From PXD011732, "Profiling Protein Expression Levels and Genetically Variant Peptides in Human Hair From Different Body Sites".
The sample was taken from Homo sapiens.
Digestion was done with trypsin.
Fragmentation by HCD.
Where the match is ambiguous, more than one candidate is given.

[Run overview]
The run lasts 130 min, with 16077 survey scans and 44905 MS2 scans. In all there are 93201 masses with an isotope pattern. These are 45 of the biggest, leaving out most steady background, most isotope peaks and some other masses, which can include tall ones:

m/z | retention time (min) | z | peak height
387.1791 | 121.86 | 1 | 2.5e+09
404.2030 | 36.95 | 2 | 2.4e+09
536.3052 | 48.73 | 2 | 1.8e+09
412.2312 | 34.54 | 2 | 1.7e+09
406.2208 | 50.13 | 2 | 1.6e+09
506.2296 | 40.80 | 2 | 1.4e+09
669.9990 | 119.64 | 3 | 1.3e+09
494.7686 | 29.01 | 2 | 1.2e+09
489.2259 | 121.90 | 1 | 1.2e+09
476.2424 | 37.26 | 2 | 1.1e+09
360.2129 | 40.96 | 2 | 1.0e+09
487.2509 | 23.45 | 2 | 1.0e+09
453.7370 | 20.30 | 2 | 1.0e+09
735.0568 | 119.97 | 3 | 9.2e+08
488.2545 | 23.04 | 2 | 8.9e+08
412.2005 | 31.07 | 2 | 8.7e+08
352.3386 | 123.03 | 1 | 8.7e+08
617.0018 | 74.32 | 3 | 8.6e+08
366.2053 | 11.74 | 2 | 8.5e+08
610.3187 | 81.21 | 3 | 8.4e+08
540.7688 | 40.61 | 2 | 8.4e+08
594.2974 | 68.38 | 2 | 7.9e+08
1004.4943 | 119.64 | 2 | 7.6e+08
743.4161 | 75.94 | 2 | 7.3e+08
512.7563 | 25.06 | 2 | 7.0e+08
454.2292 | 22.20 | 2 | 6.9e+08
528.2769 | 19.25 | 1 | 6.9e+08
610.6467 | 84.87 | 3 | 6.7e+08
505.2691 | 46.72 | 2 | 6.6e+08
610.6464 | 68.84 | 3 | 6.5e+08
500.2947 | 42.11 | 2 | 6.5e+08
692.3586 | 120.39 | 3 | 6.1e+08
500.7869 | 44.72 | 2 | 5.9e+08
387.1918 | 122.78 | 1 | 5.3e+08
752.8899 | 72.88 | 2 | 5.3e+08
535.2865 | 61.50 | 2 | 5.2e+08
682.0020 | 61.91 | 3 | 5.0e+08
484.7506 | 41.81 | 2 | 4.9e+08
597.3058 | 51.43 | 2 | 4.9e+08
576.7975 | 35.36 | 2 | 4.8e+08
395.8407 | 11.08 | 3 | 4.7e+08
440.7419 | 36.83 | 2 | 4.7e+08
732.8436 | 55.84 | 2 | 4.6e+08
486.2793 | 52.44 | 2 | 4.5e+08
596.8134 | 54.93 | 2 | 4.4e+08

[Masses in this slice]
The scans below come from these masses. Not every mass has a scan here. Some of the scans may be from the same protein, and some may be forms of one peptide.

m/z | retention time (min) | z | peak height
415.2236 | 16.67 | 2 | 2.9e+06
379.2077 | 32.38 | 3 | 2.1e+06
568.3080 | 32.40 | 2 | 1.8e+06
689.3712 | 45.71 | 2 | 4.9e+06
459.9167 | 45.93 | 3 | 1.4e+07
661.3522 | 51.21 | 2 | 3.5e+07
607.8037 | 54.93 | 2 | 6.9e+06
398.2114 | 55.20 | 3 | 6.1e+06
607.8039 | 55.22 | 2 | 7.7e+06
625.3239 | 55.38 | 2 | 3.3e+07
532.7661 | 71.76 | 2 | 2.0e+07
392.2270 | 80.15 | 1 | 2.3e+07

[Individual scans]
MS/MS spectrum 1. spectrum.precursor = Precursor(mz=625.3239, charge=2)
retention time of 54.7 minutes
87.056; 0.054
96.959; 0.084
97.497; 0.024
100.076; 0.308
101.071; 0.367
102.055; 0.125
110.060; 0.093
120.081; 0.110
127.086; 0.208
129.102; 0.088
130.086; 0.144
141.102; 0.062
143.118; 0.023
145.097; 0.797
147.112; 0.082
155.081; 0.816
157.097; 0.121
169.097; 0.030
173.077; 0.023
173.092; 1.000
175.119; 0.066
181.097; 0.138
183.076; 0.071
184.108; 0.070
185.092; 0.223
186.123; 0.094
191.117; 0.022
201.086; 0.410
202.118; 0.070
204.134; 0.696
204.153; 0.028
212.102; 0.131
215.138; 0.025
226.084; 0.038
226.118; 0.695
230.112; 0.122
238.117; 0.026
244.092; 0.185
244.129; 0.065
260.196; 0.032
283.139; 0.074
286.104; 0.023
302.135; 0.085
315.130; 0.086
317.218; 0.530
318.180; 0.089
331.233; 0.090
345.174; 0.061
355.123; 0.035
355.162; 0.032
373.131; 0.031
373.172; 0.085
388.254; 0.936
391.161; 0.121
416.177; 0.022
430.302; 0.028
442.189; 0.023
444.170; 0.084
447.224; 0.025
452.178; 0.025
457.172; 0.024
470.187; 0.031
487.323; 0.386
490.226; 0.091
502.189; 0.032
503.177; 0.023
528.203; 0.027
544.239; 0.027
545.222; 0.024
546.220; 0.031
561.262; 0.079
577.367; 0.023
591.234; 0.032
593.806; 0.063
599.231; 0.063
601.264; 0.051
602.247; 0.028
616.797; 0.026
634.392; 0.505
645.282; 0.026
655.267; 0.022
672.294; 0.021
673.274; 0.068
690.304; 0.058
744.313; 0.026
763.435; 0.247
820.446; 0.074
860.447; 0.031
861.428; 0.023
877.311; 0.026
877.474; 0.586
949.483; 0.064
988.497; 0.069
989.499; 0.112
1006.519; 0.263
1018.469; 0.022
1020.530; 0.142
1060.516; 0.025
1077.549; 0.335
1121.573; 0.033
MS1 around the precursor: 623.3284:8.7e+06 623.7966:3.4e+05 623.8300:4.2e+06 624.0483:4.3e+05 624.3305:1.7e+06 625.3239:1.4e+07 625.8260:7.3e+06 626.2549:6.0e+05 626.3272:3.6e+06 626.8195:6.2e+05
Peak annotations: N immonium = 87.056 | E immonium = 102.055 | F immonium = 120.081 | a2 = 145.097 | b2-H2O = 155.081 | b2 = 173.092 | internal-AE-H2O = 183.076 | y1-H2O = 186.123 | internal-AE = 201.086 | y1 = 204.134 | internal-EN-H2O = 226.084 | b3-H2O = 226.118 | internal-EN = 244.092 | b3 = 244.129 | internal-AEN = 315.130 | y2 = 317.218 | internal-FVA = 318.180 | a4 = 345.174 | b4-H2O = 355.162 | b4 = 373.172 | y3 = 388.254 | internal-NEF = 391.161 | internal-AENE = 444.170 | internal-EFVA = 447.224 | b5-NH3 = 470.187 | y4 = 487.323 | internal-NEFV = 490.226 | b6-NH3 = 599.231 | y5 = 634.392 | y6 = 763.435 | y7-NH3 = 860.447 | y7 = 877.474 | y8-NH3 = 989.499 | y8 = 1006.519 | y9 = 1077.549
Possible identities:
  TAAENEFVALK[Carbamidomethyl], probability 0.20
  TAAENE[Carbamidomethyl]FVALK, probability 0.20
These differ only in where the modification sits.

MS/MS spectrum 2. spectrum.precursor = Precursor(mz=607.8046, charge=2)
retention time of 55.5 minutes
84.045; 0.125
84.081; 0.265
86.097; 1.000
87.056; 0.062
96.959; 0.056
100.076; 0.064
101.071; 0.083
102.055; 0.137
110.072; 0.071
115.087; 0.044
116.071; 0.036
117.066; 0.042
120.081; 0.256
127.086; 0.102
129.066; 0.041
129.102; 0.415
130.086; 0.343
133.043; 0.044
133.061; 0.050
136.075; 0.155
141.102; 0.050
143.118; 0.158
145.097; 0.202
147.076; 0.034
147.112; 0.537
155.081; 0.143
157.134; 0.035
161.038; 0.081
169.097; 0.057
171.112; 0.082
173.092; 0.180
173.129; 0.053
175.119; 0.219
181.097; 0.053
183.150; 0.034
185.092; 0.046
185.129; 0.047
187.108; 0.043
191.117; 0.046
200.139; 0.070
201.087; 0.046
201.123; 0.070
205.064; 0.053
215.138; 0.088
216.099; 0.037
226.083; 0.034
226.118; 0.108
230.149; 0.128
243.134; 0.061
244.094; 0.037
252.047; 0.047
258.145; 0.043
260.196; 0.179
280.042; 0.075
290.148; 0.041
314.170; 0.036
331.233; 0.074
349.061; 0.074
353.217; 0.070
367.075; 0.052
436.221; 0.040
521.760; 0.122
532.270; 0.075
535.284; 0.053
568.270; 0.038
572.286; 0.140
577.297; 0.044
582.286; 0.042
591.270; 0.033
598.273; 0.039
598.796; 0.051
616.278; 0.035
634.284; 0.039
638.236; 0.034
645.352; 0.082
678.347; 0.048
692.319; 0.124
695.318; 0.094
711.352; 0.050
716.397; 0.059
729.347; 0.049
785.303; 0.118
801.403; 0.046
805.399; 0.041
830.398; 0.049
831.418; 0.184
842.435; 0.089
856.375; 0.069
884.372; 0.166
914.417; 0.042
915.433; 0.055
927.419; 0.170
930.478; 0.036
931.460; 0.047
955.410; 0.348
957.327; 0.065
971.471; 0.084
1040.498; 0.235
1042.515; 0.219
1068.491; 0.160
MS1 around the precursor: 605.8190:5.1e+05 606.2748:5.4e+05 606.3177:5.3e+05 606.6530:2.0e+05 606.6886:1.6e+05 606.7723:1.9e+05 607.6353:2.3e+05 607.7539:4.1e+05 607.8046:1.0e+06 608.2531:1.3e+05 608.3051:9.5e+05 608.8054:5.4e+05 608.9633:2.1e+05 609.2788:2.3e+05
Peak annotations: E-H2O immonium = 84.045 | K-NH3 immonium = 84.081 | L/I immonium = 86.097 | N immonium = 87.056 | E immonium = 102.055 | F immonium = 120.081 | y1-H2O = 129.102 | y1-NH3 = 130.086 | internal-VA-CO = 143.118 | a2 = 145.097 | y1 = 147.112 | b2-H2O = 155.081 | internal-AL-CO = 157.134 | internal-VA = 171.112 | b2 = 173.092 | internal-AL = 185.129 | internal-NE-CO = 216.099 | internal-NE-H2O = 226.083 | b3-H2O = 226.118 | internal-NE = 244.094 | y2 = 260.196 | y3 = 331.233 | y9++ = 521.760 | p-H2O++ = 598.796 | b6 = 638.236 | b7 = 785.303 | a8 = 856.375 | b8 = 884.372 | a9 = 927.419 | b9 = 955.410 | y8 = 971.471 | a10 = 1040.498 | y9 = 1042.515 | b10 = 1068.491
Possible identities:
  TAAENEFVALK and a sodium ion in place of a proton (+21.982 Da), position not fixed by the fragments, probability 0.90

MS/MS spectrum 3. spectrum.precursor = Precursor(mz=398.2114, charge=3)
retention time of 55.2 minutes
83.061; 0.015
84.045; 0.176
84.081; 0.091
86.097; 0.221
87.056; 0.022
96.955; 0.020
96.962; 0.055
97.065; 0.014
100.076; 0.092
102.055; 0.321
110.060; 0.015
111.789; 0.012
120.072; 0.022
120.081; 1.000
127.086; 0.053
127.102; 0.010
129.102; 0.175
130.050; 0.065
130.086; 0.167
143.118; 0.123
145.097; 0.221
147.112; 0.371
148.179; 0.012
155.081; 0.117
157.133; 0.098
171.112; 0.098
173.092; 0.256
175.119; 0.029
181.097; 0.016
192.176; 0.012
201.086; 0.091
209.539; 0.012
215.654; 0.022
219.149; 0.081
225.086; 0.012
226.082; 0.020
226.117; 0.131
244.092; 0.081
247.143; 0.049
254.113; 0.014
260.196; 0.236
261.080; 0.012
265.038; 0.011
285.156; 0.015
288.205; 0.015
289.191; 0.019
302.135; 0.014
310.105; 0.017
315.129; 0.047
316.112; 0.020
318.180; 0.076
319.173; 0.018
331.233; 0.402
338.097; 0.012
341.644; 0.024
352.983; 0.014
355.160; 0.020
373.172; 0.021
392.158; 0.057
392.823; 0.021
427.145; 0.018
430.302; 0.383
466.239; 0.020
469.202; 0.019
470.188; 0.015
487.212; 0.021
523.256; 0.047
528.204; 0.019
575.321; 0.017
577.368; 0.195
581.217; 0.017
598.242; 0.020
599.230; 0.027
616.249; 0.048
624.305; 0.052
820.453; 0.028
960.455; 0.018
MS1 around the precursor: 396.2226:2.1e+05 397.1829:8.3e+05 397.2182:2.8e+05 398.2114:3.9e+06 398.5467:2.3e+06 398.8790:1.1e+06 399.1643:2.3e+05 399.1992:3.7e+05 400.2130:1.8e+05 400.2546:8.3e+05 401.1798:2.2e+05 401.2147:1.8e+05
Peak annotations: E-H2O immonium = 84.045 | K-NH3 immonium = 84.081 | L/I immonium = 86.097 | N immonium = 87.056 | E immonium = 102.055 | F immonium = 120.081 | y1-H2O = 129.102 | y1-NH3 = 130.086 | internal-VA-CO = 143.118 | a2 = 145.097 | y1 = 147.112 | b2-H2O = 155.081 | internal-VA = 171.112 | b2 = 173.092 | internal-AE = 201.086 | y4++ = 215.654 | internal-FV-CO = 219.149 | internal-EN-H2O = 226.082 | b3-H2O = 226.117 | internal-EN = 244.092 | internal-FV = 247.143 | y2 = 260.196 | y5++ = 289.191 | internal-TAE = 302.135 | internal-AEN = 315.129 | internal-FVA = 318.180 | y3 = 331.233 | b4-H2O = 355.160 | b4 = 373.172 | y4 = 430.302 | b5-H2O = 469.202 | b5-NH3 = 470.188 | b5 = 487.212 | y5 = 577.368 | b6-H2O = 598.242 | b6-NH3 = 599.230 | y7 = 820.453
Possible identities:
  ATAENEFVALK, probability 0.75
  TAAENEFVALK, probability 0.15
More than one peptide fits the precursor and some of the fragments.

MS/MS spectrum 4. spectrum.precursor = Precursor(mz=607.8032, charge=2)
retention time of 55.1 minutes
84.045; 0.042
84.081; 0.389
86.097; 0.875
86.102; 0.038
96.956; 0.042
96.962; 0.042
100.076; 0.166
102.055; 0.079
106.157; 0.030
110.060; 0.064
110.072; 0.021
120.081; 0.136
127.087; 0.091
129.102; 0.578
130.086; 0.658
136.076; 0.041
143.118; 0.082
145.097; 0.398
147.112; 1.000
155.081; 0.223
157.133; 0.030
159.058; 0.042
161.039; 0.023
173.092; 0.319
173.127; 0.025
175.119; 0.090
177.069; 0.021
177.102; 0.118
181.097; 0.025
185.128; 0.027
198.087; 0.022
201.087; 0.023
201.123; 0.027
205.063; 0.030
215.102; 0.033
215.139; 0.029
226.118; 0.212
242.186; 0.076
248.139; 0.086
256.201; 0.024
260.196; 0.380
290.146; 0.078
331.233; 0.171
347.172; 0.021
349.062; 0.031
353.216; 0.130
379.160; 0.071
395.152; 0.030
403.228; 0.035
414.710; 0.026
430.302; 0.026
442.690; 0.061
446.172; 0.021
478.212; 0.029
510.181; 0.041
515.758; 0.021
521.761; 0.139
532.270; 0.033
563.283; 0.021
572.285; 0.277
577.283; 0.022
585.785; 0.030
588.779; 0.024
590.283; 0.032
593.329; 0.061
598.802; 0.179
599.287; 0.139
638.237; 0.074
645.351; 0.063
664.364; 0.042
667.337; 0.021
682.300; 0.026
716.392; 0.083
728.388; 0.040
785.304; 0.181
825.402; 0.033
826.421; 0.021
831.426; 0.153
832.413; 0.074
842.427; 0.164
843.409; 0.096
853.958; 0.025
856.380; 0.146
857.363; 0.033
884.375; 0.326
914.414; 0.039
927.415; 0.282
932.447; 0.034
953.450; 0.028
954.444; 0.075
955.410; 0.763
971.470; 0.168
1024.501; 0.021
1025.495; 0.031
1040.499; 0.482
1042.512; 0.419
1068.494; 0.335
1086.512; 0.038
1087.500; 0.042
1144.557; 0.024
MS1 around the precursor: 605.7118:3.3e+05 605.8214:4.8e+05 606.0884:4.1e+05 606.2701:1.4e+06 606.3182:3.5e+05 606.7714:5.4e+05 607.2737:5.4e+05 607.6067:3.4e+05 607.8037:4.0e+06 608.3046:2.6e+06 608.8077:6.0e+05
Same precursor as scan 2 and at about the same time. A modification may sit on another residue here, which would move the fragments between the two sites. The peaks in common include that scan's b9, b10, y1, y2, y3, y8, y9 and y9++.
Peak annotations: E-H2O immonium = 84.045 | K-NH3 immonium = 84.081 | L/I immonium = 86.097 | E immonium = 102.055 | F immonium = 120.081 | y1-H2O = 129.102 | y1-NH3 = 130.086 | a2 = 145.097 | y1 = 147.112 | b2-H2O = 155.081 | internal-AL-CO = 157.133 | b2 = 173.092 | internal-AL = 185.128 | internal-AE = 201.087 | b3-H2O = 226.118 | y2-H2O = 242.186 | y2 = 260.196 | y3 = 331.233 | y4 = 430.302 | y9++ = 521.761 | p-H2O++ = 598.802 | p-NH3++ = 599.287 | b6 = 638.237 | y6 = 728.388 | b7 = 785.304 | y7-NH3 = 825.402 | a8 = 856.380 | b8 = 884.375 | a9 = 927.415 | y8-NH3 = 954.444 | b9 = 955.410 | y8 = 971.470 | y9-H2O = 1024.501 | y9-NH3 = 1025.495 | a10 = 1040.499 | y9 = 1042.512 | b10 = 1068.494
Possible identities:
  TAAENEFVALK and a sodium ion in place of a proton (+21.982 Da), position not fixed by the fragments, probability 0.90

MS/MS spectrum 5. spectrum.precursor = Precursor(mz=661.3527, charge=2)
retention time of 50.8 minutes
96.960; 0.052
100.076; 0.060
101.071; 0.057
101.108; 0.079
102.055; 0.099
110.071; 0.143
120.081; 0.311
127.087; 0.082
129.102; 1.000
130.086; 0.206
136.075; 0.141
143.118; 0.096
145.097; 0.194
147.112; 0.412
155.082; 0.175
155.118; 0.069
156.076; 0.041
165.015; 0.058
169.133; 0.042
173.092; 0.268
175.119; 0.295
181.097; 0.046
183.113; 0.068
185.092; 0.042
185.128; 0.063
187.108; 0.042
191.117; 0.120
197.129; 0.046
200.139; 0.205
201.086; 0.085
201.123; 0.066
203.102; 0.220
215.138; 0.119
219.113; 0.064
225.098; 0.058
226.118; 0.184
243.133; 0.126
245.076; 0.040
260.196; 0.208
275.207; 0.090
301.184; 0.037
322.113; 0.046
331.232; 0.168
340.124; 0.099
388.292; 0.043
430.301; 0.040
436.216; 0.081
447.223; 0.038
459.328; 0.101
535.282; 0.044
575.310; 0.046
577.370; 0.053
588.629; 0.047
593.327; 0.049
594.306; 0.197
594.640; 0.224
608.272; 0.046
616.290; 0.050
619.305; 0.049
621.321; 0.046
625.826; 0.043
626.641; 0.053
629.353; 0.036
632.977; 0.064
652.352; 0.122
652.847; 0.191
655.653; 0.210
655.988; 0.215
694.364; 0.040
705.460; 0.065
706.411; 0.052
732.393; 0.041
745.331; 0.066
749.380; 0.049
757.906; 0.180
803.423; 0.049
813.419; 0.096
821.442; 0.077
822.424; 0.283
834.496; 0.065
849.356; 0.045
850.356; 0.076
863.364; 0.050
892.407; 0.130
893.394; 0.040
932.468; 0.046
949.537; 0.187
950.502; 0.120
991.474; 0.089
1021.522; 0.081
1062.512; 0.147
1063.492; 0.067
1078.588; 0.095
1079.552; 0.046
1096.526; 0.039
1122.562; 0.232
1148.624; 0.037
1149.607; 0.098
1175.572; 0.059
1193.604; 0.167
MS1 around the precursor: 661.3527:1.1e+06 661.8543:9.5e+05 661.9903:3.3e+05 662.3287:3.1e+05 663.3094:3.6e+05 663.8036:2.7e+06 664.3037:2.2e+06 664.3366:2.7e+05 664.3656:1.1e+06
Compared with scan 2, this peptide measures about 107.10 Da heavier. The peaks in common include scan 2's b2 and y1. Moved by the same mass, divided by the ion's charge: scan 2's b10 to 1175.572 (b11 here), y8 to 1078.588 (y9 here), y9 to 1149.607 (y10 here), y9++ to 575.310 (y10++ here).
Peak annotations: K immonium = 101.108 | E immonium = 102.055 | F immonium = 120.081 | y1-H2O = 129.102 | y1-NH3 = 130.086 | a2 = 145.097 | y1 = 147.112 | b2-H2O = 155.082 | b2 = 173.092 | b3-H2O = 226.118 | y2 = 275.207 | y3 = 388.292 | internal-EFVA = 447.223 | y4 = 459.328 | y10++ = 575.310 | p-H2O++ = 652.352 | p-NH3++ = 652.847 | y6 = 705.460 | y7 = 834.496 | b8 = 863.364 | y8 = 949.537 | y9 = 1078.588 | y10 = 1149.607 | b11 = 1175.572
Possible identities:
  TAAEN[Deamidated]EFVALKK, probability 0.99

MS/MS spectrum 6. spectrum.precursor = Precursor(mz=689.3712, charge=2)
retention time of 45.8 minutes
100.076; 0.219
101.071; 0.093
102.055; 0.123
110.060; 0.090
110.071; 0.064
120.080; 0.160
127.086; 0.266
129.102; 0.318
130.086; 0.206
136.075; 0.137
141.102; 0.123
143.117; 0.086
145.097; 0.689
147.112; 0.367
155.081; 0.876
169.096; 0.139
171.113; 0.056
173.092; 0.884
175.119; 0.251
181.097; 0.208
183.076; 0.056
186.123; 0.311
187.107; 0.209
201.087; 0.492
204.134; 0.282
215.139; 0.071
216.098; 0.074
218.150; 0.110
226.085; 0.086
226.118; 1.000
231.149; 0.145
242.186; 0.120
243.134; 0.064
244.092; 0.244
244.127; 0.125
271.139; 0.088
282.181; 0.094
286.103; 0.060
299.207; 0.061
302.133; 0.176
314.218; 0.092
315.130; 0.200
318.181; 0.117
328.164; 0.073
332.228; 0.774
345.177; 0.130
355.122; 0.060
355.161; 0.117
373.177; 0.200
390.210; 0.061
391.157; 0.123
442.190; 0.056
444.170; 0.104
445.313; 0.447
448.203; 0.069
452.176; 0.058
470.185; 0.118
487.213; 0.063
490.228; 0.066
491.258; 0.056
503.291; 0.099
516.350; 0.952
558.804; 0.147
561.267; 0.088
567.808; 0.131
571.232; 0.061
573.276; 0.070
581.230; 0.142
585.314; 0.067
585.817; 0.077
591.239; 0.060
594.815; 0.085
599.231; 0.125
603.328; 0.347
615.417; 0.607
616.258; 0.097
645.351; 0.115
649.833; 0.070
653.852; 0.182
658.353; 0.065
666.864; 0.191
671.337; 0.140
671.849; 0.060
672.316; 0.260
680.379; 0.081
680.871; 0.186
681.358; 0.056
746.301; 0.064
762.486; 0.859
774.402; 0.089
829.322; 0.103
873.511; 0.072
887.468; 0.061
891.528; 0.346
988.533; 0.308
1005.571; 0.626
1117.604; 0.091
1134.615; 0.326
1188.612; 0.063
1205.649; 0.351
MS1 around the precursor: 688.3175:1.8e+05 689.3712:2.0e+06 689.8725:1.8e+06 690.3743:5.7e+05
Relative to scan 5, this peptide measures about 56.04 Da heavier. Recurring here: that scan's b2 and y1. Moved by the same mass, divided by the ion's charge: that scan's y8 to 1005.571, y9 to 1134.615, y10 to 1205.649, y10++ to 603.328.
Peak annotations: E immonium = 102.055 | F immonium = 120.080 | y1-H2O = 129.102 | y1-NH3 = 130.086 | internal-VA-CO = 143.117 | a2 = 145.097 | y1 = 147.112 | b2-H2O = 155.081 | internal-VA = 171.113 | b2 = 173.092 | internal-AE-H2O = 183.076 | internal-AE = 201.087 | internal-EN-CO = 216.098 | b3-H2O = 226.118 | internal-EN = 244.092 | b3 = 244.127 | internal-LK[Carbamidomethyl] = 299.207 | y2-H2O = 314.218 | internal-AEN = 315.130 | internal-FVA = 318.181 | y2 = 332.228 | b4-H2O = 355.161 | internal-AENE = 444.170 | y3 = 445.313 | b5-NH3 = 470.185 | b5 = 487.213 | internal-NEFV = 490.228 | y8++ = 503.291 | y4 = 516.350 | y9-H2O++ = 558.804 | y9++ = 567.808 | y10-NH3++ = 594.815 | b6-NH3 = 599.231 | y10++ = 603.328 | y5 = 615.417 | b6 = 616.258 | b7-NH3 = 746.301 | y6 = 762.486 | y7-H2O = 873.511 | y7 = 891.528 | y8 = 1005.571 | y9 = 1134.615 | y10 = 1205.649
Possible identities:
  TAAENEFVALK[Carbamidomethyl]K, probability 0.65
  TAAENEFVALKK[Carbamidomethyl], probability 0.10
These differ only in where the modification sits.

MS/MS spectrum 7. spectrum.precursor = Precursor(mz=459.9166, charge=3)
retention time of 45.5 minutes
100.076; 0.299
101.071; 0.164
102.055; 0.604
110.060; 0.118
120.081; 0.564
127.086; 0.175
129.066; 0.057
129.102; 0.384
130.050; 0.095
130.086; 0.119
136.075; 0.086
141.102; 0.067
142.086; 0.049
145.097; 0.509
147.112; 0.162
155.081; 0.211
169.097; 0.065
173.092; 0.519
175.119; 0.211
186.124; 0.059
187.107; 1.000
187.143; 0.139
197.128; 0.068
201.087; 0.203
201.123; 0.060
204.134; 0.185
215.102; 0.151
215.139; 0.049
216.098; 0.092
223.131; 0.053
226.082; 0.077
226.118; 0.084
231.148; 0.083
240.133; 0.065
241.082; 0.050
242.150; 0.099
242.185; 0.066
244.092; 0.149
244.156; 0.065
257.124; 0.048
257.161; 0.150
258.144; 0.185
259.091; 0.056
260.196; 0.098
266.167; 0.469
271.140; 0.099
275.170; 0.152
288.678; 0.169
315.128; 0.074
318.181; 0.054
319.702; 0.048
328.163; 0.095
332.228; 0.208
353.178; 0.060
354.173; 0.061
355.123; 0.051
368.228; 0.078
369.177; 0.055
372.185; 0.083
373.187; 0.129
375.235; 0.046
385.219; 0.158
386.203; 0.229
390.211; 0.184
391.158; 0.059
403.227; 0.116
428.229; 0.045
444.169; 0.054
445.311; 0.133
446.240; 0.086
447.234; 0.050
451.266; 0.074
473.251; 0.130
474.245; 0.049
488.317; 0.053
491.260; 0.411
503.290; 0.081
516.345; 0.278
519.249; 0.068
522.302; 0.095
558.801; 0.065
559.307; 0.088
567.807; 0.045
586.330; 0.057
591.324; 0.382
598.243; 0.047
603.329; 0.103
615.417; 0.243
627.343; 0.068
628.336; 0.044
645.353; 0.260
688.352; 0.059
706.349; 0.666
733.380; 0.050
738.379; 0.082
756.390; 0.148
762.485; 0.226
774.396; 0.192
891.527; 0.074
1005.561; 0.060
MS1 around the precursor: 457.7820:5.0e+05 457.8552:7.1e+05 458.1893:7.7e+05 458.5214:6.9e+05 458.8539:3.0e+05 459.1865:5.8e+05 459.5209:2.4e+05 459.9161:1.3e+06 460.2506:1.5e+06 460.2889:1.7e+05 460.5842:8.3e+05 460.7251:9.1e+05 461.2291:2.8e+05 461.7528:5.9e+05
Compared with scan 5, the neutral mass is about 56.04 Da heavier. The peaks in common include scan 5's b2 and y1. Moved by the same mass, divided by the ion's charge: scan 5's y8 to 1005.561, y10++ to 603.329.
Peak annotations: E immonium = 102.055 | F immonium = 120.081 | y1-H2O = 129.102 | y1-NH3 = 130.086 | a2 = 145.097 | y1 = 147.112 | b2-H2O = 155.081 | b2 = 173.092 | b3-H2O = 226.118 | internal-AEN = 315.128 | internal-FVA = 318.181 | y2 = 332.228 | internal-NEF = 391.158 | internal-AENE = 444.169 | y3 = 445.311 | y8++ = 503.290 | y4 = 516.345 | y9-H2O++ = 558.801 | y9-H2O++ isotope = 559.307 | y9++ = 567.807 | b6-H2O = 598.243 | y10++ = 603.329 | y5 = 615.417 | y6 = 762.485 | y7 = 891.527 | y8 = 1005.561
Possible identities:
  TAAENEFVALK[Carbamidomethyl]K, probability 0.70

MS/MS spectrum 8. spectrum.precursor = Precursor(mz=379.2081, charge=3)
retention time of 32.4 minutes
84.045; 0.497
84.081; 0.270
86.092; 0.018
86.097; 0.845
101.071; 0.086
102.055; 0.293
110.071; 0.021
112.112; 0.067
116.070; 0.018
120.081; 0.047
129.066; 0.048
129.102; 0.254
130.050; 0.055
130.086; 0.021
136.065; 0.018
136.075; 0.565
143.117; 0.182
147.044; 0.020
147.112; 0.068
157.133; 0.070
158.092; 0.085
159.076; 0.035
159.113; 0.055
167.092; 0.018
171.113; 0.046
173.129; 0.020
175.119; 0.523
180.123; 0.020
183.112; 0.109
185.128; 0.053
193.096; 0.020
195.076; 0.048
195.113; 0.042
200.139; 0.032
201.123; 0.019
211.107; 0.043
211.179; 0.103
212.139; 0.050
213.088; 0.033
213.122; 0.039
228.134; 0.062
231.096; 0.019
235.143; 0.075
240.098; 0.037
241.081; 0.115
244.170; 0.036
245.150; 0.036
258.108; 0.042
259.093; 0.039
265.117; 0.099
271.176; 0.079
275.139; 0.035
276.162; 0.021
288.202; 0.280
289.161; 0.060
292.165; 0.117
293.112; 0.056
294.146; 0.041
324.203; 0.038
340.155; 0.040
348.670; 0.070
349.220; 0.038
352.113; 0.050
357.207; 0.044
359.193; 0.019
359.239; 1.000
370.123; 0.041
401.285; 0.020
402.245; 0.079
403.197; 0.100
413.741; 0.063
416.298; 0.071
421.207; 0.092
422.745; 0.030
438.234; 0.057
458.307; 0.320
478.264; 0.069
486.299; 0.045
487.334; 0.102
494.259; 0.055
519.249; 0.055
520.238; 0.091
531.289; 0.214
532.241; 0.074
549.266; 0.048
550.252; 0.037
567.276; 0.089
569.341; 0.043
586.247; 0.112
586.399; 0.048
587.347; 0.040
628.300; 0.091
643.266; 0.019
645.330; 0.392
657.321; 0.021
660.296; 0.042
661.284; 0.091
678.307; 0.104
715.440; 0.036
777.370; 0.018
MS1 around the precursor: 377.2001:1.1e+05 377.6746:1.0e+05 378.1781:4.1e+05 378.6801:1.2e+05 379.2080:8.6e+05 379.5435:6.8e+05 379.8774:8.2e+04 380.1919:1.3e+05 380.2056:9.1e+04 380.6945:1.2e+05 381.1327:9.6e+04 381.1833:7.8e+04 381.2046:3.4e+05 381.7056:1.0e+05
Peak annotations: E-H2O immonium = 84.045 | K-NH3 immonium = 84.081 | L/I immonium = 86.097 | Q immonium = 101.071 | E immonium = 102.055 | Y immonium = 136.075 | internal-VA-CO = 143.117 | internal-AL-CO = 157.133 | y1-NH3 = 158.092 | internal-VA = 171.113 | y1 = 175.119 | y3++ = 180.123 | internal-AL = 185.128 | b3++ = 211.107 | internal-EQ-H2O = 240.098 | internal-EQ = 258.108 | internal-YE-CO = 265.117 | y2-NH3 = 271.176 | b4++ = 275.139 | y2 = 288.202 | b2 = 292.165 | internal-YE = 293.112 | y3 = 359.239 | b3-H2O = 403.197 | b3 = 421.207 | y4 = 458.307 | b4-NH3 = 532.241 | b4 = 549.266 | y5-H2O = 569.341 | y5 = 587.347 | b5-H2O = 660.296 | b5-NH3 = 661.284 | b5 = 678.307 | b6 = 777.370
Possible identities:
  KYEQEVALR, probability 0.99

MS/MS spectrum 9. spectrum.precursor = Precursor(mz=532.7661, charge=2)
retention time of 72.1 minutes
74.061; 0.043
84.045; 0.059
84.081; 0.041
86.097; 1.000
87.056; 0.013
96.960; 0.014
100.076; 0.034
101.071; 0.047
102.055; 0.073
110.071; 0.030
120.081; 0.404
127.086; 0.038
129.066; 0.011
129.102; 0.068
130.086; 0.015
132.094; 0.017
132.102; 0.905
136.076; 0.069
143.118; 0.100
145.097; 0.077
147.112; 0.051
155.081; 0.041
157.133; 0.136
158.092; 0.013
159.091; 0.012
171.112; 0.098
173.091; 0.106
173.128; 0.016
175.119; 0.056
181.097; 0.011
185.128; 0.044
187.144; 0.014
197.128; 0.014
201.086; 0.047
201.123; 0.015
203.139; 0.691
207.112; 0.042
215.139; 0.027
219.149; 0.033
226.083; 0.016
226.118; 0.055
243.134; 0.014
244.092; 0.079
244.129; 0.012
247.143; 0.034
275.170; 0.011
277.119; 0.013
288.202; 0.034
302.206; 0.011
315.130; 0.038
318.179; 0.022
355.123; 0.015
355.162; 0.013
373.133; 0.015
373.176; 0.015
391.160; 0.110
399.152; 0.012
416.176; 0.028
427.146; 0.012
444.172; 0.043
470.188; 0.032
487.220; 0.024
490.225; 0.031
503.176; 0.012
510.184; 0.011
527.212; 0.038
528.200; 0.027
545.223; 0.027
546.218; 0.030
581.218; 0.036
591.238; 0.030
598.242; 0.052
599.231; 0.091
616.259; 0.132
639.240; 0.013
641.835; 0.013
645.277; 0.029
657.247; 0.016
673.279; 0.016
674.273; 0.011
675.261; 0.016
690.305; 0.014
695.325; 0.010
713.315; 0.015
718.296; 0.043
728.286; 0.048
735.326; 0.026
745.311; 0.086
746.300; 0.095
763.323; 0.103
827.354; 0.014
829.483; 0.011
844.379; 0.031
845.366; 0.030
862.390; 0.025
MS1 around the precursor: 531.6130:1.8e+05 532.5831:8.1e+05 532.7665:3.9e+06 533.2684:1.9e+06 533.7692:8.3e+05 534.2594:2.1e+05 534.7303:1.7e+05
Peak annotations: a1 = 74.061 | E-H2O immonium = 84.045 | L/I immonium = 86.097 | N immonium = 87.056 | E immonium = 102.055 | F immonium = 120.081 | y1 = 132.102 | internal-VA-CO = 143.118 | a2 = 145.097 | b2-H2O = 155.081 | internal-VA = 171.112 | b2 = 173.091 | y2-H2O = 185.128 | internal-AE = 201.086 | y2 = 203.139 | internal-FV-CO = 219.149 | internal-EN-H2O = 226.083 | b3-H2O = 226.118 | internal-EN = 244.092 | b3 = 244.129 | internal-FV = 247.143 | internal-EF = 277.119 | y3 = 302.206 | internal-AEN = 315.130 | internal-FVA = 318.179 | internal-ENE-H2O = 355.123 | b4-H2O = 355.162 | internal-ENE = 373.133 | b4 = 373.176 | internal-NEF = 391.160 | internal-AENE = 444.172 | b5-NH3 = 470.188 | b5 = 487.220 | internal-NEFV = 490.225 | b6-H2O = 598.242 | b6-NH3 = 599.231 | b6 = 616.259 | a7 = 735.326 | b7-H2O = 745.311 | b7-NH3 = 746.300 | b7 = 763.323 | b8-H2O = 844.379 | b8-NH3 = 845.366 | b8 = 862.390
Possible identities:
  TAAENEFVAL, probability 0.99

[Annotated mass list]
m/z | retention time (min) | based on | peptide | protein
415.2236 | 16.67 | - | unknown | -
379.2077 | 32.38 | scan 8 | KYEQEVALR | -
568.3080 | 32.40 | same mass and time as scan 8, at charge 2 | KYEQEVALR | -
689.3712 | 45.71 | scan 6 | TAAENEFVALK[Carbamidomethyl]K (uncertain) | KRT75 (or a close relative), if the peptide is right
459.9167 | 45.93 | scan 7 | TAAENEFVALK[Carbamidomethyl]K (uncertain) | KRT75 (or a close relative), if the peptide is right
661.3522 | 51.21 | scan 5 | TAAEN[Deamidated]EFVALKK | KRT75 (or a close relative)
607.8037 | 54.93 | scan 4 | TAAENEFVALK with a sodium ion in place of a proton (+21.982 Da); the site is not settled | KRT75 (or a close relative)
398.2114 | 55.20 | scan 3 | ATAENEFVALK (uncertain) | KRT86 (or a close relative), if the peptide is right
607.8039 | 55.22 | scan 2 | TAAENEFVALK, carrying a sodium ion in place of a proton (+21.982 Da) at an undetermined site | KRT75 (or a close relative)
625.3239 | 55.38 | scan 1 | TAAENEFVALK[Carbamidomethyl] (only a guess) | KRT75 (or a close relative), if the peptide is right
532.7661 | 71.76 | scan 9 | TAAENEFVAL | KRT75 (or a close relative)
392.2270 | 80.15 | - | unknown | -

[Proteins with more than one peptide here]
- Scans 2, 4, 5 and 9: 3 peptides of Keratin, type II cytoskeletal 75 (KRT75, O95678). These scans cover residues 247-258 of its 551 residues. Scans 1, 6 and 7 may belong here too.